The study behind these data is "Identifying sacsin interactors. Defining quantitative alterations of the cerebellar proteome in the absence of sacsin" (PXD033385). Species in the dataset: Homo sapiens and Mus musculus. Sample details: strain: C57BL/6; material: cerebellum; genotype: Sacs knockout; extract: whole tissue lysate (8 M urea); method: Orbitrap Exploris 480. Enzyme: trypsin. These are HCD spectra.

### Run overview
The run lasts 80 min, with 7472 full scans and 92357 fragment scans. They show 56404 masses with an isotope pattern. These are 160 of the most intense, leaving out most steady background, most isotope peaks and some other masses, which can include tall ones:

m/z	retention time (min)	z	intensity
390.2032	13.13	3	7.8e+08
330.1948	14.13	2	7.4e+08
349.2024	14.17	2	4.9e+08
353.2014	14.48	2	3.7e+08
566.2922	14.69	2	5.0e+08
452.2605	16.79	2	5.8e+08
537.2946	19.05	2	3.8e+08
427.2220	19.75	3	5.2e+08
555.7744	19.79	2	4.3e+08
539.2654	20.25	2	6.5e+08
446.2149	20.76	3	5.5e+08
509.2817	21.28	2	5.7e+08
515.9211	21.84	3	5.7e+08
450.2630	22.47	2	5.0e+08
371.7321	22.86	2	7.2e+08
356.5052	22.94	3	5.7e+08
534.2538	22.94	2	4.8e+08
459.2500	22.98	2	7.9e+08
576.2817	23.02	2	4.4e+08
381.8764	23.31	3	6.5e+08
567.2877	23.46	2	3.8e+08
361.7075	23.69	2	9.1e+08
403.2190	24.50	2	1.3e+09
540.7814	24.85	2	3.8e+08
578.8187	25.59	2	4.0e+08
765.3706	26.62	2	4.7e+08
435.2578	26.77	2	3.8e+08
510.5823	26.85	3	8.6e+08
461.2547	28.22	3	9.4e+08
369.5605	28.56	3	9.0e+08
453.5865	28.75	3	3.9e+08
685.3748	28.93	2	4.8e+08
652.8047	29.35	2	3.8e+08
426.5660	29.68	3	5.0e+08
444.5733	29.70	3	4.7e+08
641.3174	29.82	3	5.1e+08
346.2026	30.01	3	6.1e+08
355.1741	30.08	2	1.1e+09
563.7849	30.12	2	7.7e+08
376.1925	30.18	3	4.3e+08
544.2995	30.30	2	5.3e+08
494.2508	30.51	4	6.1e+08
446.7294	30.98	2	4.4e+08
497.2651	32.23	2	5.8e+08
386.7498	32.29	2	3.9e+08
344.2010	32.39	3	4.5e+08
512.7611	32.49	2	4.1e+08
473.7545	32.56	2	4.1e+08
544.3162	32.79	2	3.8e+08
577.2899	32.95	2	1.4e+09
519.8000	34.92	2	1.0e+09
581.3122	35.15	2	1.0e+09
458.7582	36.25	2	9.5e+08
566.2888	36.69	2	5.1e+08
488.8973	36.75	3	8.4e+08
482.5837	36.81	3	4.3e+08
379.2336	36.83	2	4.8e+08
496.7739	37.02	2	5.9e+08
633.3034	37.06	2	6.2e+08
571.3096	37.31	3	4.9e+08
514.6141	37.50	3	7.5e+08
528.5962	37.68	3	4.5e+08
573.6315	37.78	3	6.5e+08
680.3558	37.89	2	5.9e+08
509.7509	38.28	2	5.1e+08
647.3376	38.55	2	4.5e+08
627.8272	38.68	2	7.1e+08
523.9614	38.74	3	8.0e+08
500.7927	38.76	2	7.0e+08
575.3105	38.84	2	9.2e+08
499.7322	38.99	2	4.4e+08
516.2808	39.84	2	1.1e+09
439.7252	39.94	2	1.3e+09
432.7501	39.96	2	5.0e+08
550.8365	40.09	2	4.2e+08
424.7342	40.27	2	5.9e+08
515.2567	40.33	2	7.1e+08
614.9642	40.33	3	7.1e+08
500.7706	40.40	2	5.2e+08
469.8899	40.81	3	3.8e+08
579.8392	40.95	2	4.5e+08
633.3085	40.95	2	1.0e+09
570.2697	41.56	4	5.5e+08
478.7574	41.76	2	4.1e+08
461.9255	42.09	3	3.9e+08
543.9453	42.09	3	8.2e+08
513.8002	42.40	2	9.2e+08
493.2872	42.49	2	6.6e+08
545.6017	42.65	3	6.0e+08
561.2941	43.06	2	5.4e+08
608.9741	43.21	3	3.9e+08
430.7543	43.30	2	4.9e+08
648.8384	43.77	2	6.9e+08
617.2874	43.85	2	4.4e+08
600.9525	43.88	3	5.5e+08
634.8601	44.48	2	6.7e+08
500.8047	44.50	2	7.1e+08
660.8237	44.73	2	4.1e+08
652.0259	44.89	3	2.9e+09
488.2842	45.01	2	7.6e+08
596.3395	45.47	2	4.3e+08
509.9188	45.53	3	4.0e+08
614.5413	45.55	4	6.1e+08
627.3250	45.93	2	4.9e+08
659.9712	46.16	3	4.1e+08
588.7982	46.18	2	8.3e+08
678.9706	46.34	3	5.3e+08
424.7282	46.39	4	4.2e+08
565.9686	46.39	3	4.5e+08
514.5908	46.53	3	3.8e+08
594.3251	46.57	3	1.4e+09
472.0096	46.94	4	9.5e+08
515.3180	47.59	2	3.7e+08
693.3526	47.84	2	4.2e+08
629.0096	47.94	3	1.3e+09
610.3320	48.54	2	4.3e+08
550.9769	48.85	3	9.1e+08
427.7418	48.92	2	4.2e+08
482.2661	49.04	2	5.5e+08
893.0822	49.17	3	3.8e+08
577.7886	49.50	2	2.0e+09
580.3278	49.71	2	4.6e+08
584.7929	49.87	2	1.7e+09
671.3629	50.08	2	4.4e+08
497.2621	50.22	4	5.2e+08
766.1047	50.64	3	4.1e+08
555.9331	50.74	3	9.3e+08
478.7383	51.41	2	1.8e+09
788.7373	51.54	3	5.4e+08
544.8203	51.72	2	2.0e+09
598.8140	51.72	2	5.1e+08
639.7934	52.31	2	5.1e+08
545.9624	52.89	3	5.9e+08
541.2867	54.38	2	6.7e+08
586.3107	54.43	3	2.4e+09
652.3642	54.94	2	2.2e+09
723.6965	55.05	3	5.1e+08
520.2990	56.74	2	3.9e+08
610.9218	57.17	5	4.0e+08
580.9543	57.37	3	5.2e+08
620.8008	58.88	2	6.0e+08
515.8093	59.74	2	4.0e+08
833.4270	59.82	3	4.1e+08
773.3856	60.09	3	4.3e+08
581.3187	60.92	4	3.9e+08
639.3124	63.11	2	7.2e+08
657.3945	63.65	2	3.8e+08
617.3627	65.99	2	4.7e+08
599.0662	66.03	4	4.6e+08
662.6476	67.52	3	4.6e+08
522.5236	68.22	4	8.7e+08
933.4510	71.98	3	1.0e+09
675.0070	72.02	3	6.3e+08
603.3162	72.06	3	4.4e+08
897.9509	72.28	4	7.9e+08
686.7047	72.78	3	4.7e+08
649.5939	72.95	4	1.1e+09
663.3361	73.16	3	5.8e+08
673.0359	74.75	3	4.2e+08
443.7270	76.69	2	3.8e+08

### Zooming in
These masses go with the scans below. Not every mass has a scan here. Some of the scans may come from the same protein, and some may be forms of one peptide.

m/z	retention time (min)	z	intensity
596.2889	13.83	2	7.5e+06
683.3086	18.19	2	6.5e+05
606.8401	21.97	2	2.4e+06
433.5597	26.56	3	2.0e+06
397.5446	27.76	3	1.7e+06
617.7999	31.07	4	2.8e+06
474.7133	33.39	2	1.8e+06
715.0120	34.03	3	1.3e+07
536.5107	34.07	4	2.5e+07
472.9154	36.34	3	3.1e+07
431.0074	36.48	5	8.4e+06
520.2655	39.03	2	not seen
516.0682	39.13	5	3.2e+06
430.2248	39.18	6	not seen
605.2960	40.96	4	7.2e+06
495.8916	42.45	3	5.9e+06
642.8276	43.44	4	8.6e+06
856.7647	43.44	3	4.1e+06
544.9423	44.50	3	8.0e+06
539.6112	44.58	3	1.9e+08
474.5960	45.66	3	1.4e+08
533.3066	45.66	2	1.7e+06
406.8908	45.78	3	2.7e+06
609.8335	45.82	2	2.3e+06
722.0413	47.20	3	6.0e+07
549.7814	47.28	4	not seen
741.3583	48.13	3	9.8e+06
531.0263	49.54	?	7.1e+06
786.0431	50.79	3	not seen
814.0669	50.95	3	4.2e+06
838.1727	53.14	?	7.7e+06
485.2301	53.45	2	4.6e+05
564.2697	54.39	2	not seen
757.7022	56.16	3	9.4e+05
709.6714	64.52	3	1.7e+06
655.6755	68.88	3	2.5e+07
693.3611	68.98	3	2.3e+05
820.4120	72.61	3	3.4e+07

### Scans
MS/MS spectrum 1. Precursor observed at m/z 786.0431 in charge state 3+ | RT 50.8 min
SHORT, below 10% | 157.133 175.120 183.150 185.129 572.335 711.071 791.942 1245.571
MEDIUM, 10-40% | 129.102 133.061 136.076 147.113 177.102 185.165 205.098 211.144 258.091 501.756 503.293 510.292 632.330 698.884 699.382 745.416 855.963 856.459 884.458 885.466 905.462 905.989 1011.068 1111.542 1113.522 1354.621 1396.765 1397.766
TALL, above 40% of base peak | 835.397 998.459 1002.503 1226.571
Fragment ions: y1 +R = 175.120 | y4 +TIN = 503.293 | y5 +E = 632.330 | y6 +L = 745.416 | y7 +C[Carbamidomethyl] = 905.462 | y8 +P = 1002.503 | y8²⁺ = 501.756 | y10 +DQ = 1245.571 | b2 +AL = 185.129 | b7 = 835.397 | b8 +Y = 998.459 | b9 +L = 1111.542 | b10 +D = 1226.571 | b11 +Q = 1354.621 | y9-NH3 = 1113.522 | a2 = 157.133 | int(PC[Carbamidomethyl]) = 258.091 | imm(Y) = 136.076
Candidate: ALYRTDDYLDQPC[Carbamidomethyl]LETINR, firm, 99%
From: Rab GDP dissociation inhibitor alpha (Gdi1, P50396)

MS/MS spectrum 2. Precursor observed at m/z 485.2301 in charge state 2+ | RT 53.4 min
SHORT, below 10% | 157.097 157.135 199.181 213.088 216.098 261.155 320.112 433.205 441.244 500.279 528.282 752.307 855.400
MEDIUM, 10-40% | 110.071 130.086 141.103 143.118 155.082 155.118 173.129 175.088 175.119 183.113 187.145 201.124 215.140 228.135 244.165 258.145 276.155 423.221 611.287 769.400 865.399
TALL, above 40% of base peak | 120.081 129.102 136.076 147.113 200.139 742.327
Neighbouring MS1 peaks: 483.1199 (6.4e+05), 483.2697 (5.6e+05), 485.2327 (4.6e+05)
Fragment ions: y1 +K = 147.113 | y2 +E = 276.155 | y3 +F = 423.221 | y5 +GM = 611.287 | y6 +M = 742.327 | y7 +L = 855.400 | b2 +NL = 228.135 | y1-H2O = 129.102 | y1-NH3 = 130.086 | y2-H2O = 258.145 | a2 = 200.139 | int(MGM) = 320.112 | imm(F) = 120.081
Candidate: NLMGMFEK, firm, 99%
From: Rab GDP dissociation inhibitor alpha (Gdi1, P50396)

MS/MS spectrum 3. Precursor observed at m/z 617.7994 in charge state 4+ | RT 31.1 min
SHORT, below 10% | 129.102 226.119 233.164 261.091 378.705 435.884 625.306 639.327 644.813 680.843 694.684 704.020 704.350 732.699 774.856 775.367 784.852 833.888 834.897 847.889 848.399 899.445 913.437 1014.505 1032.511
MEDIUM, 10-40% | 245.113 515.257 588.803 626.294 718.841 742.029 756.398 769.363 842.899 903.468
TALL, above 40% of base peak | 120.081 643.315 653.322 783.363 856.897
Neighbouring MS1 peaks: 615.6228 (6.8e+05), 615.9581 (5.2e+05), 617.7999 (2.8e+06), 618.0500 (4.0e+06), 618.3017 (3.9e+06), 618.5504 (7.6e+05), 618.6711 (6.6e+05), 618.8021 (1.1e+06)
Fragment ions: y13²⁺ = 783.363 | y14²⁺ +F = 856.897 | y15²⁺ +I = 913.437 | b6 = 643.315 | b7 +I = 756.398 | b7²⁺ = 378.705 | b8 +F = 903.468 | y1-H2O = 129.102 | y13-NH3²⁺ = 774.856 | y14-H2O²⁺ = 847.889 | b6-H2O = 625.306 | imm(F) = 120.081
Candidate: SLAYAHIFSPNLC[Carbamidomethyl]FIQDQESK, tentative, 60%
From: Isoform 2 of GRAM domain-containing protein 2B (GRAMD2B, Q96HH9-2, Homo sapiens), if the peptide is right

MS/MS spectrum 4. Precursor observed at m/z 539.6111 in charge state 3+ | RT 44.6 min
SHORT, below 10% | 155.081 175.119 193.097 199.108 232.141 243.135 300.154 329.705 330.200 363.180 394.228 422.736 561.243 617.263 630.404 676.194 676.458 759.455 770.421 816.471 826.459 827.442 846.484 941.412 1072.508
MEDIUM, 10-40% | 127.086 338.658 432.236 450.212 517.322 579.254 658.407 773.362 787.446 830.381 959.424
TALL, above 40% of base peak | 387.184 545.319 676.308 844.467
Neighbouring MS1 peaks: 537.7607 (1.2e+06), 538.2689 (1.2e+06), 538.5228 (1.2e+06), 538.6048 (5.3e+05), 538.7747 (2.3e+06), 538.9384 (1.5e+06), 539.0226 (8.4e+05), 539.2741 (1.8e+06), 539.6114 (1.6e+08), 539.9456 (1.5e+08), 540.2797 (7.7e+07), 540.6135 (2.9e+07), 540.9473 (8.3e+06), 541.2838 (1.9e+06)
Fragment ions: y1 +R = 175.119 | y2 +G = 232.141 | y3 +M = 363.180 | y4 +S = 450.212 | y5 +E = 579.254 | y6 +P = 676.308 | y6²⁺ = 338.658 | y7 +P = 773.362 | y7²⁺ = 387.184 | y8 +G = 830.381 | y9 +E = 959.424 | y10 +L = 1072.508 | b3 +RFQ = 432.236 | b4 +L = 545.319 | b5 +L = 658.407 | b5²⁺ = 329.705 | b6 +E = 787.446 | b6²⁺ = 394.228 | b7 +G = 844.467 | b7²⁺ = 422.736 | y5-H2O = 561.243 | y9-H2O = 941.412 | b6-NH3 = 770.421 | b7-H2O = 826.459 | b7-NH3 = 827.442 | a4 = 517.322 | a5 = 630.404 | a6 = 759.455 | a7 = 816.471 | int(GP-CO) = 127.086 | int(GP) = 155.081 | int(LE) = 243.135 | int(LEG) = 300.154
Candidate: RFQLLEGPPESMGR, tentative, 50%; alternatively RFQILEGPPESMGR, tentative, 50%
These differ only by I and L, which have the same mass.
From: Rab GDP dissociation inhibitor alpha (Gdi1, P50396)

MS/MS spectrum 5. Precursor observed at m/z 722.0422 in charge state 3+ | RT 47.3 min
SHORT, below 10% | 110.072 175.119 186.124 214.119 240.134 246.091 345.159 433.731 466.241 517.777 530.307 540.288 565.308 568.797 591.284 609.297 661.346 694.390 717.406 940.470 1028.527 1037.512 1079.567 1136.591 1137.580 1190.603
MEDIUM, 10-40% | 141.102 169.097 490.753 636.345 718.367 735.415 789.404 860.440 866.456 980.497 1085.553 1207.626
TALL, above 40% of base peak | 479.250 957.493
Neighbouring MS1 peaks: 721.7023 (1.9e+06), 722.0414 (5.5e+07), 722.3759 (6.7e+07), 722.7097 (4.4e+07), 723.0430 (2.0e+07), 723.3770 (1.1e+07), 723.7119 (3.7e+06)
Fragment ions: y1 +R = 175.119 | y5 = 530.307 | y6 +M = 661.346 | y7 +G = 718.367 | y8 +A = 789.404 | y9 +A = 860.440 | y10 +P = 957.493 | y10²⁺ = 479.250 | y11 +A = 1028.527 | y12 +G = 1085.553 | b5 = 466.241 | b6 +V = 565.308 | b7 +A = 636.345 | b8 +V = 735.415 | b9 +M = 866.456 | b9²⁺ = 433.731 | b10 +N = 980.497 | b10²⁺ = 490.753 | b11 +V = 1079.567 | b11²⁺ = 540.288 | b12 +G = 1136.591 | b12²⁺ = 568.797 | b13 +A = 1207.626 | y10-NH3 = 940.470 | b8-H2O = 717.406 | b13-NH3 = 1190.603 | int(AP-CO) = 141.102 | int(AP) = 169.097 | int(NV-CO) = 186.124 | int(NV) = 214.119 | int(APA) = 240.134 | int(MN) = 246.091 | int(VMN) = 345.159 | imm(H) = 110.072
Candidate: GGLHTVAVMNVGAPAAGMNAAVR, firm, 99%
From: ATP-dependent 6-phosphofructokinase, muscle type (Pfkm, P47857)

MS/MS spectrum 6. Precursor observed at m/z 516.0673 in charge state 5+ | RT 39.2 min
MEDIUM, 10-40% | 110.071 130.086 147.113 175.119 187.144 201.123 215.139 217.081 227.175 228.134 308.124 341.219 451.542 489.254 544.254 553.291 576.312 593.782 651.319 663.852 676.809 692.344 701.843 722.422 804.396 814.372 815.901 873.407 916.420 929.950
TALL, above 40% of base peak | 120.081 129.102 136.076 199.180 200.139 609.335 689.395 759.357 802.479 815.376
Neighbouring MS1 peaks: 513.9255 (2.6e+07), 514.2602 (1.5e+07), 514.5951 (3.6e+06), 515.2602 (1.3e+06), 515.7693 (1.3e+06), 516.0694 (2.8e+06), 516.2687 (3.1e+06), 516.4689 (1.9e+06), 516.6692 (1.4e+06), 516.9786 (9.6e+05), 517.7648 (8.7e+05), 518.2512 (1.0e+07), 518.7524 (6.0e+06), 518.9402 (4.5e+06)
Fragment ions: y1 +R = 175.119 | y11²⁺ = 651.319 | y12²⁺ +T = 701.843 | y13²⁺ +D = 759.357 | y14²⁺ +L = 815.901 | y15²⁺ +D = 873.407 | y16²⁺ +I = 929.950 | b2 +IL = 227.175 | a2 = 199.180 | imm(H) = 110.071 | imm(Y) = 136.076
Candidate: ILAKYEIDLDTSDHAHLEHISR, good, 90%
From: ATP-dependent 6-phosphofructokinase, muscle type (Pfkm, P47857)

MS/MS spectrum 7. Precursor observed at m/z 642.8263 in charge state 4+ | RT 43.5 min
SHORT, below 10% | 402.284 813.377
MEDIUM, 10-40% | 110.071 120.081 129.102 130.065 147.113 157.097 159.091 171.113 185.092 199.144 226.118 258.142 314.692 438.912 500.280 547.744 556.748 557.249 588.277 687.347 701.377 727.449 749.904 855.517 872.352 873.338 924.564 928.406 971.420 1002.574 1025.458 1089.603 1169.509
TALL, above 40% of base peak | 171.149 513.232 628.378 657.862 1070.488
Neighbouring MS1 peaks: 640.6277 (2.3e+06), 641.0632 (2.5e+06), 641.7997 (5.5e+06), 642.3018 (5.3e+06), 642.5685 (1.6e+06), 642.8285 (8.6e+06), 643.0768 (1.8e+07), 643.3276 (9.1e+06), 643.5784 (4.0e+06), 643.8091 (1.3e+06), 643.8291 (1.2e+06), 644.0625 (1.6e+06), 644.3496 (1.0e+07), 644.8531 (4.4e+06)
Fragment ions: y1 +K = 147.113 | y3 +VR = 402.284 | y5 +PE = 628.378 | y5²⁺ = 314.692 | y6 +V = 727.449 | y8 +FQ = 1002.574 | y9 +S = 1089.603 | y12²⁺ +PGA = 657.862 | y12³⁺ = 438.912 | y13²⁺ +S = 701.377 | y14²⁺ +P = 749.904 | b2 +VV = 199.144 | b10 = 1070.488 | y1-H2O = 129.102 | a2 = 171.149 | int(PS-CO) = 157.097 | int(PS) = 185.092 | int(PGA) = 226.118 | int(PGASFQ) = 588.277 | imm(H) = 110.071 | imm(F) = 120.081 | imm(W) = 159.091
Candidate: VVTTHSSGWDPSPGASFQVPEVRK, good, 90%
From: MAP6 domain-containing protein 1 (Map6d1, Q14BB9)

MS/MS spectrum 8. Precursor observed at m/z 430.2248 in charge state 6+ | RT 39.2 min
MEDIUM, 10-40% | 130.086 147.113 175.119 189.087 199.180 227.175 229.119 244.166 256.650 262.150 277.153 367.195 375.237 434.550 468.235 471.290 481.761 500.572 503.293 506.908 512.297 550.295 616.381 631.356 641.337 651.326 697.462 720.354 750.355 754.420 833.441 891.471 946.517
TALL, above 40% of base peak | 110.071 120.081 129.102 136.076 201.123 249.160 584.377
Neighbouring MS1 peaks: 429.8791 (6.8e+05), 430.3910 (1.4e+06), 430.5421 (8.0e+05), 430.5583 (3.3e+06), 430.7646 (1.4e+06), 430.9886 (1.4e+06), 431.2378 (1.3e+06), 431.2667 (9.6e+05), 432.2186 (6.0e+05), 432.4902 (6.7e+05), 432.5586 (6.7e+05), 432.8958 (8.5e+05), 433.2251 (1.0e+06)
Same neutral mass as scan 6, in a different charge state and at about the same time. The peaks in common include scan 6's b2, y1 and y11²⁺.
Fragment ions: y1 +R = 175.119 | y2 +S = 262.150 | y3 +I = 375.237 | y4 +H = 512.297 | y4²⁺ = 256.650 | y5 +E = 641.337 | y6 +L = 754.420 | y7 +H = 891.471 | y8²⁺ +A = 481.761 | y9²⁺ +H = 550.295 | y9³⁺ = 367.195 | y11²⁺ +SD = 651.326 | y11³⁺ = 434.550 | y12³⁺ +T = 468.235 | b2 +IL = 227.175 | b8 = 946.517 | y13-H2O²⁺ = 750.355 | a2 = 199.180 | int(TS) = 189.087 | int(IS) = 201.123 | int(ID) = 229.119 | imm(H) = 110.071 | imm(Y) = 136.076
Candidate: ILAKYEIDLDTSDHAHLEHISR, firm, 98%
From: ATP-dependent 6-phosphofructokinase, muscle type (Pfkm, P47857)

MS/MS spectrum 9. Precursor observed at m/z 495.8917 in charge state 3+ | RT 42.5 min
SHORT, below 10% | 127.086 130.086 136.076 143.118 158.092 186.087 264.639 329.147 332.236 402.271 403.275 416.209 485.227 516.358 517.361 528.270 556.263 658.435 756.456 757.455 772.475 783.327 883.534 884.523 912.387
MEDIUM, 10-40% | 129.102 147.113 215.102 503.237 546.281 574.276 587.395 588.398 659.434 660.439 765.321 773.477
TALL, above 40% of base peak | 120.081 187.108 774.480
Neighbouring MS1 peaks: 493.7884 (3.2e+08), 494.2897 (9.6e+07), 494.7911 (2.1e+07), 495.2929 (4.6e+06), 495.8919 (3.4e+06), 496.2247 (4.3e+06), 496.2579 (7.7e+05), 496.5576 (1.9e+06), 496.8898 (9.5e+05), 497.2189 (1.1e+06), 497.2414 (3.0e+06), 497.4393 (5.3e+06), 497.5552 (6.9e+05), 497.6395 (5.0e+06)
Fragment ions: y1 +K = 147.113 | y6 = 765.321 | y7 +F = 912.387 | b4 = 416.209 | b5 +S = 503.237 | b6 +A = 574.276 | y1-H2O = 129.102 | y1-NH3 = 130.086 | b5-H2O = 485.227 | b6-H2O = 556.263 | a6 = 546.281 | imm(F) = 120.081
Candidate: RMAGSAFD[Dehydrated]FENMK, speculative, 20%; alternatively RMAGSAFDFE[Dehydrated]NMK, speculative, 20%
The doubt is over which residue is modified.
From: Rab GDP dissociation inhibitor alpha (Gdi1, P50396), if the peptide is right

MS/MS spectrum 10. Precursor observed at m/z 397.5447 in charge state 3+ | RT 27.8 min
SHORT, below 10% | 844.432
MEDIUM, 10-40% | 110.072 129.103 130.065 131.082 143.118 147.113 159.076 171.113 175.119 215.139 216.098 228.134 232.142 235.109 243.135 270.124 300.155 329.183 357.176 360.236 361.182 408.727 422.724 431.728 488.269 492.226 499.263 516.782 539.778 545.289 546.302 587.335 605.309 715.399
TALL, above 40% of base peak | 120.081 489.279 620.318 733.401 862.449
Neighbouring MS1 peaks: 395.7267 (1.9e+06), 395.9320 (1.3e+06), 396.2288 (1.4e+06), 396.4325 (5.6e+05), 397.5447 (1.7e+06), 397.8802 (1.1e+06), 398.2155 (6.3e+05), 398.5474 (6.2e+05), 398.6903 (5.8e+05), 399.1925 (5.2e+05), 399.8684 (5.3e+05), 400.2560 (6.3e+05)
Fragment ions: y1 +K = 147.113 | y3 +GR = 360.236 | y4 +E = 489.279 | y5 +M = 620.318 | y6 +L = 733.401 | y7 +E = 862.449 | y7²⁺ = 431.728 | y8²⁺ +L = 488.269 | y9²⁺ +G = 516.782 | y10²⁺ +G = 545.289 | b2 +TG = 159.076 | b3 +G = 216.098 | b4 +L = 329.183 | y1-H2O = 129.103 | y6-H2O = 715.399 | y7-H2O = 844.432 | y7-H2O²⁺ = 422.724 | a2 = 131.082 | int(GL-CO) = 143.118 | int(GL) = 171.113 | int(LE-CO) = 215.139 | int(GGL) = 228.134 | int(LE) = 243.135 | int(GLE) = 300.155 | int(GGLE) = 357.176
Candidate: TGGLELMEGRK, firm, 99%
From: ATP-dependent 6-phosphofructokinase, muscle type (Pfkm, P47857)

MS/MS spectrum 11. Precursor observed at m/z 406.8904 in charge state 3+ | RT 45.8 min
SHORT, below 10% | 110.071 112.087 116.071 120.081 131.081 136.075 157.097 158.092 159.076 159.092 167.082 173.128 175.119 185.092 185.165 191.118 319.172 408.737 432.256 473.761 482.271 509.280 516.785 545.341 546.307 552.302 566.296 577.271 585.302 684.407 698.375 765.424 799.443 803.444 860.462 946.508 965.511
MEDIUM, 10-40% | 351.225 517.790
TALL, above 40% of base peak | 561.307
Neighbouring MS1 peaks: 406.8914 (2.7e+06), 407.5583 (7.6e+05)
Fragment ions: y1 +R = 175.119 | y3 +GS = 319.172 | y4 +L = 432.256 | y5 +I = 545.341 | y6²⁺ +R = 351.225 | y7²⁺ +D = 408.737 | y8²⁺ +F = 482.271 | y9²⁺ +A = 517.790 | y10²⁺ +S = 561.307 | b2 +PS = 185.092 | y1-NH3 = 158.092 | y6-NH3 = 684.407 | y7-NH3 = 799.443 | y8-NH3 = 946.508 | y8-NH3²⁺ = 473.761 | y9-NH3²⁺ = 509.280 | y10-H2O²⁺ = 552.302 | b2-H2O = 167.082 | a2 = 157.097 | int(SA-CO) = 131.081 | int(SA) = 159.076 | imm(R-NH3) = 112.087 | imm(F) = 120.081
Candidate: PSAFDRILGSR, firm, 99%
From: ATP-dependent 6-phosphofructokinase, muscle type (Pfkm, P47857)

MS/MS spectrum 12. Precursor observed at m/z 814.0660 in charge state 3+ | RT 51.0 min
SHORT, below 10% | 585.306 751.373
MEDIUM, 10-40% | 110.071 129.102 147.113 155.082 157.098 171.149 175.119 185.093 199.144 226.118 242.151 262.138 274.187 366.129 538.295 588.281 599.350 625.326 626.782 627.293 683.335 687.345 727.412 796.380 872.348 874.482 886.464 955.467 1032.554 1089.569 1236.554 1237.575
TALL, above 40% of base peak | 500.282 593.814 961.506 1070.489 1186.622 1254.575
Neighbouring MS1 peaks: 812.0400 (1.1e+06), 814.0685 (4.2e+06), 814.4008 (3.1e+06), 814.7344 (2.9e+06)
Compared with scan 7, this peptide measures about 128.10 Da lighter. Recurring here: that scan's b2 and b10. Shifted by that mass: scan 7's y3 to 274.187 (y2 here), y5 to 500.282 (y4 here), y6 to 599.350 (y5 here), y8 to 874.482 (y7 here), y9 to 961.506 (y8 here).
Fragment ions: y1 +R = 175.119 | y2 +V = 274.187 | y4 +PE = 500.282 | y5 +V = 599.350 | y6 +Q = 727.412 | y7 +F = 874.482 | y8 +S = 961.506 | y9 +A = 1032.554 | y10 +G = 1089.569 | y11 +P = 1186.622 | y11²⁺ = 593.814 | b2 +VV = 199.144 | b5 +TTH = 538.295 | b6 +S = 625.326 | b9 +SGW = 955.467 | b10 +D = 1070.489 | b12 +PS = 1254.575 | y11-NH3²⁺ = 585.306 | b8-H2O = 751.373 | b12-H2O = 1236.554 | a2 = 171.149 | int(PG) = 155.082 | int(PS-CO) = 157.098 | int(PS) = 185.093 | int(PGA) = 226.118 | int(PGASFQ) = 588.281 | imm(H) = 110.071
Candidate: VVTTHSSGWDPSPGASFQVPEVR, firm, 99%
From: MAP6 domain-containing protein 1 (Map6d1, Q14BB9)

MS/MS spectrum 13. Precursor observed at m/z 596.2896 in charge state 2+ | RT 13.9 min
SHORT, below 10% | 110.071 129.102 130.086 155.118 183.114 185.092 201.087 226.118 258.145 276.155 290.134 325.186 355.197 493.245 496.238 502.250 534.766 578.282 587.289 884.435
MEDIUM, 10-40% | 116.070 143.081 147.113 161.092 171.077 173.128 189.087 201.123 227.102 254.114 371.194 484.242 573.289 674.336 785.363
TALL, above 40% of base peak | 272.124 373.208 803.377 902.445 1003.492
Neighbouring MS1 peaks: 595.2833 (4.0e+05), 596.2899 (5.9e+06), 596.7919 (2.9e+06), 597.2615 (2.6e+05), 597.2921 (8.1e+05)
Fragment ions: y1 +K = 147.113 | y2 +E = 276.155 | y3 +P = 373.208 | y4 +E = 502.250 | y5 +A = 573.289 | y6 +T = 674.336 | y7 +E = 803.377 | y8 +V = 902.445 | y9 +T = 1003.492 | b2 +ST = 189.087 | b3 +T = 290.134 | y1-H2O = 129.102 | y1-NH3 = 130.086 | y2-H2O = 258.145 | y3-H2O = 355.197 | y4-H2O = 484.242 | y7-H2O = 785.363 | y8-H2O = 884.435 | y9-H2O²⁺ = 493.245 | b2-H2O = 171.077 | b3-H2O = 272.124 | b4-H2O = 371.194 | a2 = 161.092 | prec-H2O²⁺ = 587.289 | int(TV-CO) = 173.128 | int(TV-H2O) = 183.114 | int(AE) = 201.087 | int(TV) = 201.123 | int(EP) = 227.102
Candidate: STTVETAEPEK, firm, 99%
From: Rab GDP dissociation inhibitor alpha (Gdi1, P50396)

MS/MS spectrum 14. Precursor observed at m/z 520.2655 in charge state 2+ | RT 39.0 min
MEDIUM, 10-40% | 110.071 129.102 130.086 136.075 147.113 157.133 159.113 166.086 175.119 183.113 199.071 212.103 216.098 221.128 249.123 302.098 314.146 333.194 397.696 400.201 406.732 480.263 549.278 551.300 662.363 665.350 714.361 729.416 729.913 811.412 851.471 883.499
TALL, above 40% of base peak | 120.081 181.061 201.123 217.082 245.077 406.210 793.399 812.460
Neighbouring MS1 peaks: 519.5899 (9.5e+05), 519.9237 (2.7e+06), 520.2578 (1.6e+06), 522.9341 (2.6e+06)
Fragment ions: y3 +HLM = 400.201 | y6 +NTV = 714.361 | y7 +P = 811.412 | y7²⁺ = 406.210 | y7-H2O = 793.399 | y7-NH3²⁺ = 397.696 | a2 = 201.123 | int(PNTVH) = 549.278 | int(PNTVHL) = 662.363 | imm(H) = 110.071
Candidate: EVPNTVHLM, tentative, 60%
From: NADH dehydrogenase [ubiquinone] 1 alpha subcomplex subunit 6 (Ndufa6, Q9CQZ5), if the peptide is right

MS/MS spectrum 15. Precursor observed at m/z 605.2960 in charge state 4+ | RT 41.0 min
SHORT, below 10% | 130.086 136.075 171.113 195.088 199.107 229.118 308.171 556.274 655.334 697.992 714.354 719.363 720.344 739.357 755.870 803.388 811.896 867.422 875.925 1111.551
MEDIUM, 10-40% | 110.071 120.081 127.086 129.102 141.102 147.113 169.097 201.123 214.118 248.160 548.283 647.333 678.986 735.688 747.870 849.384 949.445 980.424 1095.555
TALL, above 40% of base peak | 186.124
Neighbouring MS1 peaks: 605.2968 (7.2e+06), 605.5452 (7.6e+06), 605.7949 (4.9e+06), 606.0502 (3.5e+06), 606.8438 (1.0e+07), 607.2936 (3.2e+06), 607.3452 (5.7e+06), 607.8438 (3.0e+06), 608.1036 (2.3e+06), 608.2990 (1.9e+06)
Fragment ions: y1 +K = 147.113 | y2 +T = 248.160 | y9 = 1095.555 | y9²⁺ = 548.283 | y11²⁺ +PT = 647.333 | y13²⁺ +GS = 719.363 | y14²⁺ +G = 747.870 | y15²⁺ +Q = 811.896 | y16²⁺ +Q = 875.925 | y17²⁺ +M[Oxidation] = 949.445 | y18³⁺ +H = 678.986 | y19³⁺ +G = 697.992 | y20³⁺ +L = 735.688 | b2 +NV = 214.118 | y1-H2O = 129.102 | y1-NH3 = 130.086 | y14-NH3²⁺ = 739.357 | y15-NH3²⁺ = 803.388 | y16-NH3²⁺ = 867.422 | a2 = 186.124 | int(LG) = 171.113 | int(GH) = 195.088 | int(PT) = 199.107 | int(LGH) = 308.171 | int(PTPFDR) = 714.354 | imm(H) = 110.071 | imm(F) = 120.081
Candidate: NVLGHM[Oxidation]QQGGSPTPFDRNFATK, firm, 99%
From: ATP-dependent 6-phosphofructokinase, muscle type (Pfkm, P47857)

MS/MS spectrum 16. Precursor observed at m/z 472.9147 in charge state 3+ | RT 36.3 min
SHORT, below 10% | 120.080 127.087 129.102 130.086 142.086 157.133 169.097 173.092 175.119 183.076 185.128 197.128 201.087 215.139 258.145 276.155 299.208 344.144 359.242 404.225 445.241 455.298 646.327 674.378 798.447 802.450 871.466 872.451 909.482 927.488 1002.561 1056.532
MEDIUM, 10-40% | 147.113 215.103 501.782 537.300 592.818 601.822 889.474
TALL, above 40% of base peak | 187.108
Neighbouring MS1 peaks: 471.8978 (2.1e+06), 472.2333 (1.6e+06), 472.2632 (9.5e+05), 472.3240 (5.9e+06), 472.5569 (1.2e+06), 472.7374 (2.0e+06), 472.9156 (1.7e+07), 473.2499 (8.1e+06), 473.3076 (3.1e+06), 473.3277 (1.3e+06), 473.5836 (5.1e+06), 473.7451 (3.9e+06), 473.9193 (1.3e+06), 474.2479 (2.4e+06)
Fragment ions: y1 +K = 147.113 | y2 +E = 276.155 | y5 +RLE = 674.378 | y7 +SQ = 889.474 | y7²⁺ = 445.241 | y8 +L = 1002.561 | y8²⁺ = 501.782 | y9²⁺ +A = 537.300 | y10²⁺ +E = 601.822 | b2 +DV = 215.103 | b3 +E = 344.144 | y1-H2O = 129.102 | y1-NH3 = 130.086 | y2-H2O = 258.145 | y7-H2O = 871.466 | y7-NH3 = 872.451 | y10-H2O²⁺ = 592.818 | a2 = 187.108 | int(AL-CO) = 157.133 | int(EA-CO) = 173.092 | int(EA-H2O) = 183.076 | int(AL) = 185.128 | int(EA) = 201.087
Candidate: DVEALSQRLEEK, firm, 99%
From: Myosin-10 (Myh10, Q61879)

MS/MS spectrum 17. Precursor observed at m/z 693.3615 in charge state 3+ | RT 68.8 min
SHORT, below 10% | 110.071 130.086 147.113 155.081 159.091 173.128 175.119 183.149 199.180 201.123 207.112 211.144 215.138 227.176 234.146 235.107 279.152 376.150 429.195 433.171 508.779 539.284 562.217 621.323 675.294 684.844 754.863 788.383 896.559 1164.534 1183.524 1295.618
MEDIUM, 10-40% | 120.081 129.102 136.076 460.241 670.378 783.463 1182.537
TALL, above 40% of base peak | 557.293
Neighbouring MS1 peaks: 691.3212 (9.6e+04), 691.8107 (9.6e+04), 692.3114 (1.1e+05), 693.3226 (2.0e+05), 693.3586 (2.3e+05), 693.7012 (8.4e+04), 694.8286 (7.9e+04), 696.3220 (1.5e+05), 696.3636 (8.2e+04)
Fragment ions: y1 +K = 147.113 | y2 +S = 234.146 | y4 +PE = 460.241 | y5 +P = 557.293 | y5²⁺ = 279.152 | y6 +L = 670.378 | y7 +I = 783.463 | y8 +I = 896.559 | b2 +FS = 235.107 | b6 = 621.323 | b11 = 1182.537 | b12 +I = 1295.618 | y1-H2O = 129.102 | y1-NH3 = 130.086 | y5-H2O = 539.284 | b11-H2O = 1164.534 | a2 = 207.112 | int(GP) = 155.081 | int(SI-CO) = 173.128 | int(LP-CO) = 183.149 | int(II-CO) = 199.180 | int(SI) = 201.123 | int(LP) = 211.144 | int(II) = 227.176 | int(PYD) = 376.150 | int(GPYD) = 433.171 | imm(F) = 120.081 | imm(Y) = 136.076
Candidate: FSSSIVGPYDEIILPPESK, firm, 99%
From: Oxaloacetate tautomerase Fahd2a, mitochondrial (Fahd2a, Q3TC72)

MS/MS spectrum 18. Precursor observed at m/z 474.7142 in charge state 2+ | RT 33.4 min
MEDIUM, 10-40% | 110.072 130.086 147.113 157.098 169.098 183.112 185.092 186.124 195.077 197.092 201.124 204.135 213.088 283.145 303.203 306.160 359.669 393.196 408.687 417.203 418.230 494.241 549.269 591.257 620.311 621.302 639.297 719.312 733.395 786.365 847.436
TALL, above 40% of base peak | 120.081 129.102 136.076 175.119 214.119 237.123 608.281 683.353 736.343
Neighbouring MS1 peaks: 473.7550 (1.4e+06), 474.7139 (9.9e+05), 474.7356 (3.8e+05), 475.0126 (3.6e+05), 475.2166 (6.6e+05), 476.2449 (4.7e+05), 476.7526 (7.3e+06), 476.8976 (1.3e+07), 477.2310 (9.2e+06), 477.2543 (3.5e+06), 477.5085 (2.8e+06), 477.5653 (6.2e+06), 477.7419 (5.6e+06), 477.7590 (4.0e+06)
Fragment ions: y1 +R = 175.119 | y2 +M = 306.160 | y3 +S = 393.196 | y4 +T = 494.241 | y5 +N = 608.281 | y6 +Q = 736.343 | y7²⁺ +P = 417.203 | b2 +DP = 213.088 | y5-NH3 = 591.257 | y6-NH3 = 719.312 | y6-H2O²⁺ = 359.669 | y7-NH3²⁺ = 408.687 | b2-H2O = 195.077 | a2 = 185.092
Candidate: DPQNTSMR, firm, 99%
From: Rab GDP dissociation inhibitor alpha (Gdi1, P50396)

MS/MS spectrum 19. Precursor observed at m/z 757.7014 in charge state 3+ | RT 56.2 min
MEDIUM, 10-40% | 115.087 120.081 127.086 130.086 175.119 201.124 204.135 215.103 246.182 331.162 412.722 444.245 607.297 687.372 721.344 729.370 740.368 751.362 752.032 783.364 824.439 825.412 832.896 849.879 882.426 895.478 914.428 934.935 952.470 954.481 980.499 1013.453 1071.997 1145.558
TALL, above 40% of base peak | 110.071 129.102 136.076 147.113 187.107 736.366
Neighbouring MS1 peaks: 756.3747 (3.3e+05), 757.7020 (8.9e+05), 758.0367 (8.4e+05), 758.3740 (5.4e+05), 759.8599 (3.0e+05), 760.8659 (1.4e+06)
Fragment ions: y1 +K = 147.113 | y2 +G = 204.135 | y7 = 687.372 | y8 +H = 824.439 | y8²⁺ = 412.722 | y9 +A = 895.478 | y11 +SY = 1145.558 | y14²⁺ +C[Carbamidomethyl]M[Oxidation]I = 783.364 | y15²⁺ +V = 832.896 | y16²⁺ +Y = 914.428 | y19²⁺ +SDI = 1071.997 | b3 +KSD = 331.162 | b4 +I = 444.245 | b8 = 1013.453 | b14²⁺ = 849.879 | b16²⁺ +VA = 934.935 | y1-H2O = 129.102 | y1-NH3 = 130.086 | y2-NH3 = 187.107 | y14-CH4SO²⁺ = 751.362 | y16-CH4SO²⁺ = 882.426 | prec-CH4SO³⁺ = 736.366 | prec-NH3³⁺ = 752.032 | int(IS) = 201.124 | imm(H) = 110.071 | imm(Y) = 136.076
Candidate: KSDIYVC[Carbamidomethyl]M[Oxidation]ISYAHNVAAQGK, firm, 99%
From: Rab GDP dissociation inhibitor alpha (Gdi1, P50396)

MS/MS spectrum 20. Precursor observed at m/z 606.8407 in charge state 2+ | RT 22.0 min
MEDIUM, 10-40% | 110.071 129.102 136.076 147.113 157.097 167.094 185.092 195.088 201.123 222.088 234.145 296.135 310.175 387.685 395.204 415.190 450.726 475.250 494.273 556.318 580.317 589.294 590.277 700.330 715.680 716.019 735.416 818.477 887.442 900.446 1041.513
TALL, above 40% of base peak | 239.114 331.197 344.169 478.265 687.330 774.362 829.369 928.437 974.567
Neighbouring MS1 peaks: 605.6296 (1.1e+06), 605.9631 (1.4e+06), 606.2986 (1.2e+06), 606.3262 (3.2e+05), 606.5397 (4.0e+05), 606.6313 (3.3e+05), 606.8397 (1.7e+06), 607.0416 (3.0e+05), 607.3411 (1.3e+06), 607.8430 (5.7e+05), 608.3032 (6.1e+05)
Fragment ions: y1 +K = 147.113 | y2 +Y = 310.175 | y4 +PA = 478.265 | y7 +VIQ = 818.477 | y9 +GV = 974.567 | y10²⁺ +H = 556.318 | b2 +TH = 239.114 | b3 +G = 296.135 | b4 +V = 395.204 | b5 +V = 494.273 | b7 +IQ = 735.416 | y1-H2O = 129.102 | y5-NH3 = 589.294 | imm(H) = 110.071 | imm(Y) = 136.076
Candidate: THGVVIQPAYK, firm, 99%
From: OX-2 membrane glycoprotein (Cd200, O54901)
Looks chimeric with: SPERTEEVLSPDGSPSK/3 at m/z 605.63, with b2 = 185.092 | y2 = 234.145 | y3 = 331.197 | y5 = 475.250 | y6 = 590.277 | y7 = 687.330 | b6 = 700.330 | y8 = 774.362 | b7 = 829.369 | y9 = 887.442 | b8 = 928.437

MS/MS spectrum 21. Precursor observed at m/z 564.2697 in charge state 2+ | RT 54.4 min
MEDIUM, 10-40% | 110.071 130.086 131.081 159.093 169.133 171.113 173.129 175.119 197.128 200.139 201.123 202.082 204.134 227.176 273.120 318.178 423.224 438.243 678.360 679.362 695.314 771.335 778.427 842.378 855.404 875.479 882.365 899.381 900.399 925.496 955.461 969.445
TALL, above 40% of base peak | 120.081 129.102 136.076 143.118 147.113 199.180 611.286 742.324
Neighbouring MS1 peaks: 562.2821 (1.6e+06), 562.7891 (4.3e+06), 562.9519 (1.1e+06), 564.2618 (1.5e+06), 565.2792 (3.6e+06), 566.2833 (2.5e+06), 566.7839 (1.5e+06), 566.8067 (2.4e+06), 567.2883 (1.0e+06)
Compared with scan 2, this peptide measures about 158.08 Da heavier. The peaks in common include that scan's y1, y3, y5, y6 and y7.
Fragment ions: y1 +K = 147.113 | y3 +FE = 423.224 | y5 +GM = 611.286 | y6 +M = 742.324 | y7 +L = 855.404 | y8 +N = 969.445 | b3 +ASN = 273.120 | y1-H2O = 129.102 | y1-NH3 = 130.086 | a2 = 131.081 | imm(F) = 120.081
Candidate: ASNLMGMFEK, good, 90%
From: Rab GDP dissociation inhibitor alpha (Gdi1, P50396)

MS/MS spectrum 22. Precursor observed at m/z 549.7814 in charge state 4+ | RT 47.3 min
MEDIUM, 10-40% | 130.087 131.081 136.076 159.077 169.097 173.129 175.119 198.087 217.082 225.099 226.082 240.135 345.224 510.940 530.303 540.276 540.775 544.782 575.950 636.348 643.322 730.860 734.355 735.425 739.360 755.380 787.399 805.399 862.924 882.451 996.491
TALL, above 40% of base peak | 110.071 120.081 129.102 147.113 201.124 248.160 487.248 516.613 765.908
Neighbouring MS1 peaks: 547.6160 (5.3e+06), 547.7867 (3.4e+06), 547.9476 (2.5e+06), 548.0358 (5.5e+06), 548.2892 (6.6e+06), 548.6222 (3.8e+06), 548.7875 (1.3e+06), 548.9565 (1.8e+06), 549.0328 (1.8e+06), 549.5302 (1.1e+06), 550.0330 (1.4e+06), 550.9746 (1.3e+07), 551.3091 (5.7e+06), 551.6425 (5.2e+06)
Compared with scan 5, the neutral mass is about 31.99 Da heavier. Shared peaks include that scan's b7, y1 and y5.
Fragment ions: y1 +R = 175.119 | y3 +AV = 345.224 | y5 +NA = 530.303 | y7 +GM[Oxidation] = 734.355 | y8 +A = 805.399 | y10²⁺ +PA = 487.248 | b7 = 636.348 | b9 +VM[Oxidation] = 882.451 | b10 +N = 996.491 | int(APA) = 240.135 | imm(H) = 110.071
Candidate: GGLHTVAVM[Oxidation]NVGAPAAGM[Oxidation]NAAVR, good, 90%
From: ATP-dependent 6-phosphofructokinase, muscle type (Pfkm, P47857)

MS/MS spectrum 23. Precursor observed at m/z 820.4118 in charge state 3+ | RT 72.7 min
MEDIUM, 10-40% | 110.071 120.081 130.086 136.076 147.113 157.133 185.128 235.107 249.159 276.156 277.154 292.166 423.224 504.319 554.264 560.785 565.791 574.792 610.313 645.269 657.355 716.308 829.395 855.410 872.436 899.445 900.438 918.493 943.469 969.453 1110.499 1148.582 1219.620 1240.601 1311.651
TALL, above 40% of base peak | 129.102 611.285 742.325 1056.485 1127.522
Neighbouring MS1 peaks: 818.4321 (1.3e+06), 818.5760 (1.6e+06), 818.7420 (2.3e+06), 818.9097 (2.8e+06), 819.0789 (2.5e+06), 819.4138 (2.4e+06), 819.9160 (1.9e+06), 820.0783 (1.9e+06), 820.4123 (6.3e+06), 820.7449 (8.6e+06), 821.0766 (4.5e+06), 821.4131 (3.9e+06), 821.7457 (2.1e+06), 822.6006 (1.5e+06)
Compared with scan 21, this peptide measures about 1331.69 Da heavier. Shared peaks include that scan's y1, y3, y5, y6, y7 and y8.
Fragment ions: y1 +K = 147.113 | y2 +E = 276.156 | y3 +F = 423.224 | y4 +M = 554.264 | y5 +G = 611.285 | y6 +M = 742.325 | y7 +L = 855.410 | y8 +N = 969.453 | y9 +S = 1056.485 | y10 +A = 1127.522 | y11 +L = 1240.601 | y12 +A = 1311.651 | b2 +IY = 277.154 | b4 +KV = 504.319 | b8 = 918.493 | b10 +TE = 1148.582 | b10²⁺ = 574.792 | b11 +A = 1219.620 | b11²⁺ = 610.313 | y1-H2O = 129.102 | y1-NH3 = 130.086 | y10-NH3 = 1110.499 | b10-H2O²⁺ = 565.791 | a2 = 249.159 | int(AL-CO) = 157.133 | int(AL) = 185.128 | int(YK) = 292.166 | int(PSTETE) = 645.269 | imm(F) = 120.081 | imm(Y) = 136.076
Candidate: IYKVPSTETEALASNLMGMFEK, firm, 99%
From: Rab GDP dissociation inhibitor alpha (Gdi1, P50396)

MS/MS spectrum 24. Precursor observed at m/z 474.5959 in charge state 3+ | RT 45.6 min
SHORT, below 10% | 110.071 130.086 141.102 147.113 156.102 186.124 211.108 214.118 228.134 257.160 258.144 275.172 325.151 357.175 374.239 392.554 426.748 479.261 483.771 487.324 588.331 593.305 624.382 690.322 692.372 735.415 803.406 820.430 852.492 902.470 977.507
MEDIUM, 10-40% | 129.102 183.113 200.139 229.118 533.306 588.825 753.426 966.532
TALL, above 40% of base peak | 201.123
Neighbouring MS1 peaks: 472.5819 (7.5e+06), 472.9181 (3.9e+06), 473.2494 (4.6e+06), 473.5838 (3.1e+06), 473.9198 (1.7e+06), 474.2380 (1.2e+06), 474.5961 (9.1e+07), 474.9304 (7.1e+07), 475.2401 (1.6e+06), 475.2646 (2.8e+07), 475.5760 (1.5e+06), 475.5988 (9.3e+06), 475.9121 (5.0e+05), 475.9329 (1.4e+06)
Fragment ions: y1 +K = 147.113 | y2 +Q = 275.172 | y3 +V = 374.239 | y4 +L = 487.324 | y5 +H = 624.382 | y6 +E = 753.426 | y7 +V = 852.492 | y7²⁺ = 426.748 | y8 +N = 966.532 | y8²⁺ = 483.771 | y9²⁺ +V = 533.306 | b2 +DL = 229.118 | b3 +Q = 357.175 | y1-H2O = 129.102 | y1-NH3 = 130.086 | y2-H2O = 257.160 | y2-NH3 = 258.144 | y6-H2O = 735.415 | y10-H2O²⁺ = 588.331 | y10-NH3²⁺ = 588.825 | b2-H2O = 211.108 | a2 = 201.123 | int(VN-CO) = 186.124 | int(QV-CO) = 200.139 | int(VN) = 214.118 | int(QV) = 228.134 | int(VEHL) = 479.261 | imm(H) = 110.071
Candidate: DLQVNVEHLVQK, firm, 99%
From: ATP-dependent 6-phosphofructokinase, muscle type (Pfkm, P47857)

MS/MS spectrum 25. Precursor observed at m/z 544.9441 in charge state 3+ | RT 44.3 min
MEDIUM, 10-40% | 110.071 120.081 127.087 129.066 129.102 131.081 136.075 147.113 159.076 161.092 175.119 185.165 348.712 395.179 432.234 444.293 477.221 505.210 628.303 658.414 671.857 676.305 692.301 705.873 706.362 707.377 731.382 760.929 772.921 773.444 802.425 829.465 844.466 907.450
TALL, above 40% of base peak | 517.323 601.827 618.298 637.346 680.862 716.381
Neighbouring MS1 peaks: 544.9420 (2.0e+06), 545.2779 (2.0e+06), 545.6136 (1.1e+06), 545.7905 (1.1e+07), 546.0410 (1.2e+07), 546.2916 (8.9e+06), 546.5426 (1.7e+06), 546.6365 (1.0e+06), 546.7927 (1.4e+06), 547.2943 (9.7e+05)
Fragment ions: y1 +R = 175.119 | y6 = 692.301 | y7²⁺ +P = 395.179 | b3 +RFQ = 432.234 | b7 = 844.466 | y6-CH4SO = 628.303 | imm(F) = 120.081
Candidate: RFQLLEGPPESM[Oxidation]GR, speculative, 30%
From: Rab GDP dissociation inhibitor alpha (Gdi1, P50396), if the peptide is right

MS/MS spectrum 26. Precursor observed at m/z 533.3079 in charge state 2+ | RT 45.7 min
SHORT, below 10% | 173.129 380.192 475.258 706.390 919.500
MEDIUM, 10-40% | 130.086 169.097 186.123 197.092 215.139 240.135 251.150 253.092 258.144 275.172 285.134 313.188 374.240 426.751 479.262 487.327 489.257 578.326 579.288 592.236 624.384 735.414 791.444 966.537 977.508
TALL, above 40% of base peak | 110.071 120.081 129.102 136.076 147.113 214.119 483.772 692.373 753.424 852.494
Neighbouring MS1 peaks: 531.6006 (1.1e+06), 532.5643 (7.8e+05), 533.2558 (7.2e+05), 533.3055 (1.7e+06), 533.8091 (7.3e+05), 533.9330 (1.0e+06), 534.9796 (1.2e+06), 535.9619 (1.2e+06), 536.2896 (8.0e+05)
Compared with scan 24, this peptide measures about 356.16 Da lighter. The two peak together, so the shorter may have broken off the longer in the ion source. Recurring here: scan 24's y3, y4, y5, y6, y7, y7²⁺, y8 and y8²⁺.
Fragment ions: y1 +K = 147.113 | y2 +Q = 275.172 | y3 +V = 374.240 | y4 +L = 487.327 | y5 +H = 624.384 | y6 +E = 753.424 | y7 +V = 852.494 | y7²⁺ = 426.751 | y8 +N = 966.537 | y8²⁺ = 483.772 | b2 +VN = 214.119 | b3 +V = 313.188 | b5 +EH = 579.288 | b6 +L = 692.373 | b7 +V = 791.444 | b8 +Q = 919.500 | y1-H2O = 129.102 | y1-NH3 = 130.086 | y2-NH3 = 258.144 | y6-H2O = 735.414 | y8-NH3²⁺ = 475.258 | b2-NH3 = 197.092 | a2 = 186.123 | int(HL) = 251.150 | int(EHL) = 380.192 | int(VEHL) = 479.262 | imm(H) = 110.071
Candidate: VNVEHLVQK, firm, 99%
From: ATP-dependent 6-phosphofructokinase, muscle type (Pfkm, P47857)

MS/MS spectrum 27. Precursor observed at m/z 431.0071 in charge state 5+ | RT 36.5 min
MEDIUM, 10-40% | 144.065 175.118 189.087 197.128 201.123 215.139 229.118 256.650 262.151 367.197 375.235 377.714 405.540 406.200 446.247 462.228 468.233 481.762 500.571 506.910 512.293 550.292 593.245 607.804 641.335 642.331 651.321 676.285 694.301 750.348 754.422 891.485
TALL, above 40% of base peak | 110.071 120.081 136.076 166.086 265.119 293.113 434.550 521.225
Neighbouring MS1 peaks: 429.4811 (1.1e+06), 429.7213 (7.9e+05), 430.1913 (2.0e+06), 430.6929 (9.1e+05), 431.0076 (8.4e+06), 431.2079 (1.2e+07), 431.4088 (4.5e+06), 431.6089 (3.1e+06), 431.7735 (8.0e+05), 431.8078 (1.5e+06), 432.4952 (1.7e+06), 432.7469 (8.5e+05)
Compared with scan 8, the neutral mass is about 425.31 Da lighter. Recurring here: that scan's y6, y7, y8²⁺, y9²⁺, y9³⁺, y11²⁺, y11³⁺ and y12³⁺.
Fragment ions: y1 +R = 175.118 | y2 +S = 262.151 | y3 +I = 375.235 | y4 +H = 512.293 | y4²⁺ = 256.650 | y5 +E = 641.335 | y6 +L = 754.422 | y6²⁺ = 377.714 | y7 +H = 891.485 | y7²⁺ = 446.247 | y8²⁺ +A = 481.762 | y9²⁺ +H = 550.292 | y9³⁺ = 367.197 | y10²⁺ +D = 607.804 | y10³⁺ = 405.540 | y11²⁺ +S = 651.321 | y11³⁺ = 434.550 | y12³⁺ +T = 468.233 | b2 +YE = 293.113 | b3 +I = 406.200 | b4 +D = 521.225 | y13-H2O²⁺ = 750.348 | a2 = 265.119 | int(TS) = 189.087 | int(IS) = 201.123 | int(ID) = 229.118 | imm(H) = 110.071 | imm(Y) = 136.076
Candidate: YEIDLDTSDHAHLEHISR, firm, 99%
From: ATP-dependent 6-phosphofructokinase, muscle type (Pfkm, P47857)

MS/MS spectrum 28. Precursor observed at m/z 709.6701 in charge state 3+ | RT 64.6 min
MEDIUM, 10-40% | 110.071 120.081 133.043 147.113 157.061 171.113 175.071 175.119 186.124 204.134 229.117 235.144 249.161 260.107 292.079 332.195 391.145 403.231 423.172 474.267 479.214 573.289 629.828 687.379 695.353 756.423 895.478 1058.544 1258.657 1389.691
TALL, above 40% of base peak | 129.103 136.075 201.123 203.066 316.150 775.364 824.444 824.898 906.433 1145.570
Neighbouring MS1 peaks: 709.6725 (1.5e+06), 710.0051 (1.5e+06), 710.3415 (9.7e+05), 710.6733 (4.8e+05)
Relative to scan 19, this peptide measures about 144.09 Da lighter. Recurring here: that scan's y1, y2, y7, y8, y9 and y11.
Fragment ions: y1 +K = 147.113 | y2 +G = 204.134 | y3 +Q = 332.195 | y4 +A = 403.231 | y5 +A = 474.267 | y7 +NV = 687.379 | y8 +H = 824.444 | y9 +A = 895.478 | y10 +Y = 1058.544 | y11 +S = 1145.570 | y11²⁺ = 573.289 | y12 +I = 1258.657 | y12²⁺ = 629.828 | y13 +M = 1389.691 | y13²⁺ = 695.353 | y14²⁺ +C[Carbamidomethyl] = 775.364 | y15²⁺ +V = 824.898 | y16²⁺ +Y = 906.433 | b2 +SD = 203.066 | b3 +I = 316.150 | b4 +Y = 479.214 | y1-H2O = 129.103 | y2-H2O = 186.124 | a2 = 175.071 | int(VA) = 171.113 | int(IS) = 201.123 | int(DI) = 229.117 | int(VC[Carbamidomethyl]) = 260.107 | int(C[Carbamidomethyl]M) = 292.079 | int(VC[Carbamidomethyl]M) = 391.145 | int(YVC[Carbamidomethyl]) = 423.172 | imm(H) = 110.071 | imm(C(cam)) = 133.043 | imm(Y) = 136.075
Candidate: SDIYVC[Carbamidomethyl]MISYAHNVAAQGK, firm, 99%
From: Rab GDP dissociation inhibitor alpha (Gdi1, P50396)

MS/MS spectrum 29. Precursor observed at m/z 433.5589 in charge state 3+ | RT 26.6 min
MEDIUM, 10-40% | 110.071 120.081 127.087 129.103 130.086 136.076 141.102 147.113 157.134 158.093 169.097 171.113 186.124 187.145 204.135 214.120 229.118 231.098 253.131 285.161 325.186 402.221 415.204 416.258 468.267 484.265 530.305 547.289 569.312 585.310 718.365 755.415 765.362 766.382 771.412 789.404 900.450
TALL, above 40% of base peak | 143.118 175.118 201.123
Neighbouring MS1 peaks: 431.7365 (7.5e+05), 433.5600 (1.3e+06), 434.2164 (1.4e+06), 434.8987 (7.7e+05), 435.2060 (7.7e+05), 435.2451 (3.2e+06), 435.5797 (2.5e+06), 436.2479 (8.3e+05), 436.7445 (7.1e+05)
Compared with scan 5, the neutral mass is about 865.45 Da lighter. Shared peaks include scan 5's y1, y5, y7 and y8. Shifted by that mass: that scan's b11 to 214.120 (b2 here).
Fragment ions: y1 +R = 175.118 | y4 +AAV = 416.258 | y5 +N = 530.305 | y7 +GM = 718.365 | y8 +A = 789.404 | b2 +NV = 214.120 | y1-NH3 = 158.093 | b3-H2O = 253.131 | a2 = 186.124 | int(VGAP) = 325.186
Candidate: NVGAPAAGMNAAVR, good, 90%
From: ATP-dependent 6-phosphofructokinase, muscle type (Pfkm, P47857) (or a close relative)

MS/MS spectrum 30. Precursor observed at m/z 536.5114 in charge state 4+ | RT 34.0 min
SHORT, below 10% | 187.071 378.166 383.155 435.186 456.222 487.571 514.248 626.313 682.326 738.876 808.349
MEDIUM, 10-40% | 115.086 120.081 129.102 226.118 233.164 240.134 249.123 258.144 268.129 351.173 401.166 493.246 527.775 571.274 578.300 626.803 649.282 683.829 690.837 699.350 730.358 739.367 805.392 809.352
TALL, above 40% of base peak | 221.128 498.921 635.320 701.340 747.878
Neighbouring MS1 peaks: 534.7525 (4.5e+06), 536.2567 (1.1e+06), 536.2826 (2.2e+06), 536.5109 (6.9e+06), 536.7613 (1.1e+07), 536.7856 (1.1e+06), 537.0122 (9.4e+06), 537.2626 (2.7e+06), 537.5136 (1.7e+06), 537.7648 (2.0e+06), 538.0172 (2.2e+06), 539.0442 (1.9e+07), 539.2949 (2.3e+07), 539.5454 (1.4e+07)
Fragment ions: y8²⁺ = 527.775 | y9²⁺ +T = 578.300 | y10²⁺ +N = 635.320 | y11²⁺ +Q = 699.350 | y12²⁺ +P = 747.878 | y12³⁺ = 498.921 | y13²⁺ +D = 805.392 | b2 +TF = 249.123 | b3 +E = 378.166 | b4 +G = 435.186 | b6 +VD = 649.282 | y1-H2O = 129.102 | y10-H2O²⁺ = 626.313 | y10-NH3²⁺ = 626.803 | y11-NH3²⁺ = 690.837 | y12-H2O²⁺ = 738.876 | y12-NH3²⁺ = 739.367 | a2 = 221.128 | int(EG) = 187.071 | int(PQ) = 226.118 | int(EGVD) = 401.166 | imm(F) = 120.081
Candidate: TFEGVDPQNTSMRDVYRK, firm, 99%
From: Rab GDP dissociation inhibitor alpha (Gdi1, P50396)

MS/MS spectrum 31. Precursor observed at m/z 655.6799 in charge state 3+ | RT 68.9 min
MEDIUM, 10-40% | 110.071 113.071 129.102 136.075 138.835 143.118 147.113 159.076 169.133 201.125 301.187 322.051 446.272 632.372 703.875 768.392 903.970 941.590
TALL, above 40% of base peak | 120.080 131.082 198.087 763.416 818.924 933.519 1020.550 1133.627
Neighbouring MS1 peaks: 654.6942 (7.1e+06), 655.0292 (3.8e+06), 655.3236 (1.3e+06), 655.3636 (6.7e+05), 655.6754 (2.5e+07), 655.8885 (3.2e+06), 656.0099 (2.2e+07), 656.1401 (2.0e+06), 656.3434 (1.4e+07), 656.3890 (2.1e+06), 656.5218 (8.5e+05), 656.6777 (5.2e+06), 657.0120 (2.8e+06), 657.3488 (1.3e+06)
Fragment ions: y1 +K = 147.113 | y4 +NGK = 446.272 | y6 +SV = 632.372 | y7 +M = 763.416 | y9 +GI = 933.519 | y10 +S = 1020.550 | y11 +L = 1133.627 | y13²⁺ +C[Carbamidomethyl]I = 703.875 | y14²⁺ +E = 768.392 | y15²⁺ +T = 818.924 | y17²⁺ +GL = 903.970 | b2 +GT = 159.076 | y1-H2O = 129.102 | b3-H2O = 198.087 | a2 = 131.082
Candidate: GTGLTEC[Carbamidomethyl]ILSGIMSVNGKK, good, 90%
From: Rab GDP dissociation inhibitor alpha (Gdi1, P50396) (or a close relative)

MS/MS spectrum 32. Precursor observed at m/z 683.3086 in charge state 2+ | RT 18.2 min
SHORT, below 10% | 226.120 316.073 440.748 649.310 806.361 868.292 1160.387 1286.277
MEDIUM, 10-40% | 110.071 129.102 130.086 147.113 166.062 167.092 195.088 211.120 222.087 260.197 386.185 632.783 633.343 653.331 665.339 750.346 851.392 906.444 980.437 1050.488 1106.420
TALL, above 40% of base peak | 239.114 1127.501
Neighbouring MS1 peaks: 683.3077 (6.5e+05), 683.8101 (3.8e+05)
Fragment ions: y1 +K = 147.113 | y2 +I = 260.197 | y6 = 750.346 | y7 +T = 851.392 | y8 +E = 980.437 | y9 +F = 1127.501 | y10²⁺ +H = 632.783 | b2 +TH = 239.114 | b3 +F = 386.185 | b9 = 1106.420 | y1-H2O = 129.102 | y1-NH3 = 130.086 | a2 = 211.120 | imm(H) = 110.071
Candidate: THFETTC[Carbamidomethyl]NDIK, firm, 99%
From: Rab GDP dissociation inhibitor alpha (Gdi1, P50396)

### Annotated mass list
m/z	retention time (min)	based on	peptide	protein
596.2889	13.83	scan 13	STTVETAEPEK	Gdi1
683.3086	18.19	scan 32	THFETTC[Carbamidomethyl]NDIK	Gdi1
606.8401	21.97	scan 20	THGVVIQPAYK	Cd200
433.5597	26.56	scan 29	NVGAPAAGMNAAVR	Pfkm (or a close relative)
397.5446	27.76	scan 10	TGGLELMEGRK	Pfkm
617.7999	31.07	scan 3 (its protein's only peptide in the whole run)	SLAYAHIFSPNLC[Carbamidomethyl]FIQDQESK (uncertain)	GRAMD2B, if the peptide is right (rests on one peptide)
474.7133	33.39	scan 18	DPQNTSMR	Gdi1
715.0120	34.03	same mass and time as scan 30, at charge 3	TFEGVDPQNTSMRDVYRK	Gdi1
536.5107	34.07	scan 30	TFEGVDPQNTSMRDVYRK	Gdi1
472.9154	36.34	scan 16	DVEALSQRLEEK	Myh10
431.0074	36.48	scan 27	YEIDLDTSDHAHLEHISR	Pfkm
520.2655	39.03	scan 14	EVPNTVHLM (uncertain)	Ndufa6, if the peptide is right
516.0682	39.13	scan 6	ILAKYEIDLDTSDHAHLEHISR	Pfkm
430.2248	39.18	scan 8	ILAKYEIDLDTSDHAHLEHISR	Pfkm
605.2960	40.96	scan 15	NVLGHM[Oxidation]QQGGSPTPFDRNFATK	Pfkm
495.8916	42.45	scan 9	RMAGSAFD[Dehydrated]FENMK (only a guess)	Gdi1, if the peptide is right
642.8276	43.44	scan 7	VVTTHSSGWDPSPGASFQVPEVRK	Map6d1
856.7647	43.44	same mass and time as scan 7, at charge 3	VVTTHSSGWDPSPGASFQVPEVRK	Map6d1
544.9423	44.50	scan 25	RFQLLEGPPESM[Oxidation]GR (only a guess)	Gdi1, if the peptide is right
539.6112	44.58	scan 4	RFQLLEGPPESMGR (I or L uncertain)	Gdi1
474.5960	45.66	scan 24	DLQVNVEHLVQK	Pfkm
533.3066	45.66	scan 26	VNVEHLVQK	Pfkm
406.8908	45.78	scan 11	PSAFDRILGSR	Pfkm
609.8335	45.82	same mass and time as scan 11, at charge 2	PSAFDRILGSR	Pfkm
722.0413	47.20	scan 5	GGLHTVAVMNVGAPAAGMNAAVR	Pfkm
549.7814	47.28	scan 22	GGLHTVAVM[Oxidation]NVGAPAAGM[Oxidation]NAAVR	Pfkm
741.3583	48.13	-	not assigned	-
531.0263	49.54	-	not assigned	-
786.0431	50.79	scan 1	ALYRTDDYLDQPC[Carbamidomethyl]LETINR	Gdi1
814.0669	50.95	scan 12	VVTTHSSGWDPSPGASFQVPEVR	Map6d1
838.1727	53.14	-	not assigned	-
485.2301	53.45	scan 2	NLMGMFEK	Gdi1
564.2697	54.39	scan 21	ASNLMGMFEK	Gdi1
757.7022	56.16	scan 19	KSDIYVC[Carbamidomethyl]M[Oxidation]ISYAHNVAAQGK	Gdi1
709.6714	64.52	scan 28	SDIYVC[Carbamidomethyl]MISYAHNVAAQGK	Gdi1
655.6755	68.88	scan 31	GTGLTEC[Carbamidomethyl]ILSGIMSVNGKK	Gdi1 (or a close relative)
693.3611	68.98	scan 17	FSSSIVGPYDEIILPPESK	Fahd2a
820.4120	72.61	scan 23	IYKVPSTETEALASNLMGMFEK	Gdi1

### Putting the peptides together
- Scans 1, 2, 4, 13, 18, 19, 21, 23, 28, 30, 31 and 32: 12 peptides of Rab GDP dissociation inhibitor alpha (Gdi1, P50396). These scans cover residues 11-29, 55-68, 116-137, 157-174, 190-208, 329-348, 354-364 and 408-418 of its 447 residues. 1 of the peptides could also come from a close relative. Scans 9 and 25 may belong here too.
- Scans 5, 6, 8, 10, 11, 15, 22, 24, 26, 27 and 29: 9 peptides of ATP-dependent 6-phosphofructokinase, muscle type (Pfkm, P47857). These scans cover residues 305-315, 398-420, 503-513, 604-615, 657-678 and 751-772 of its 780 residues. 1 of the peptides could also come from a close relative.
- Scans 7 and 12: 2 peptides of MAP6 domain-containing protein 1 (Map6d1, Q14BB9). These scans cover residues 149-172 of its 191 residues.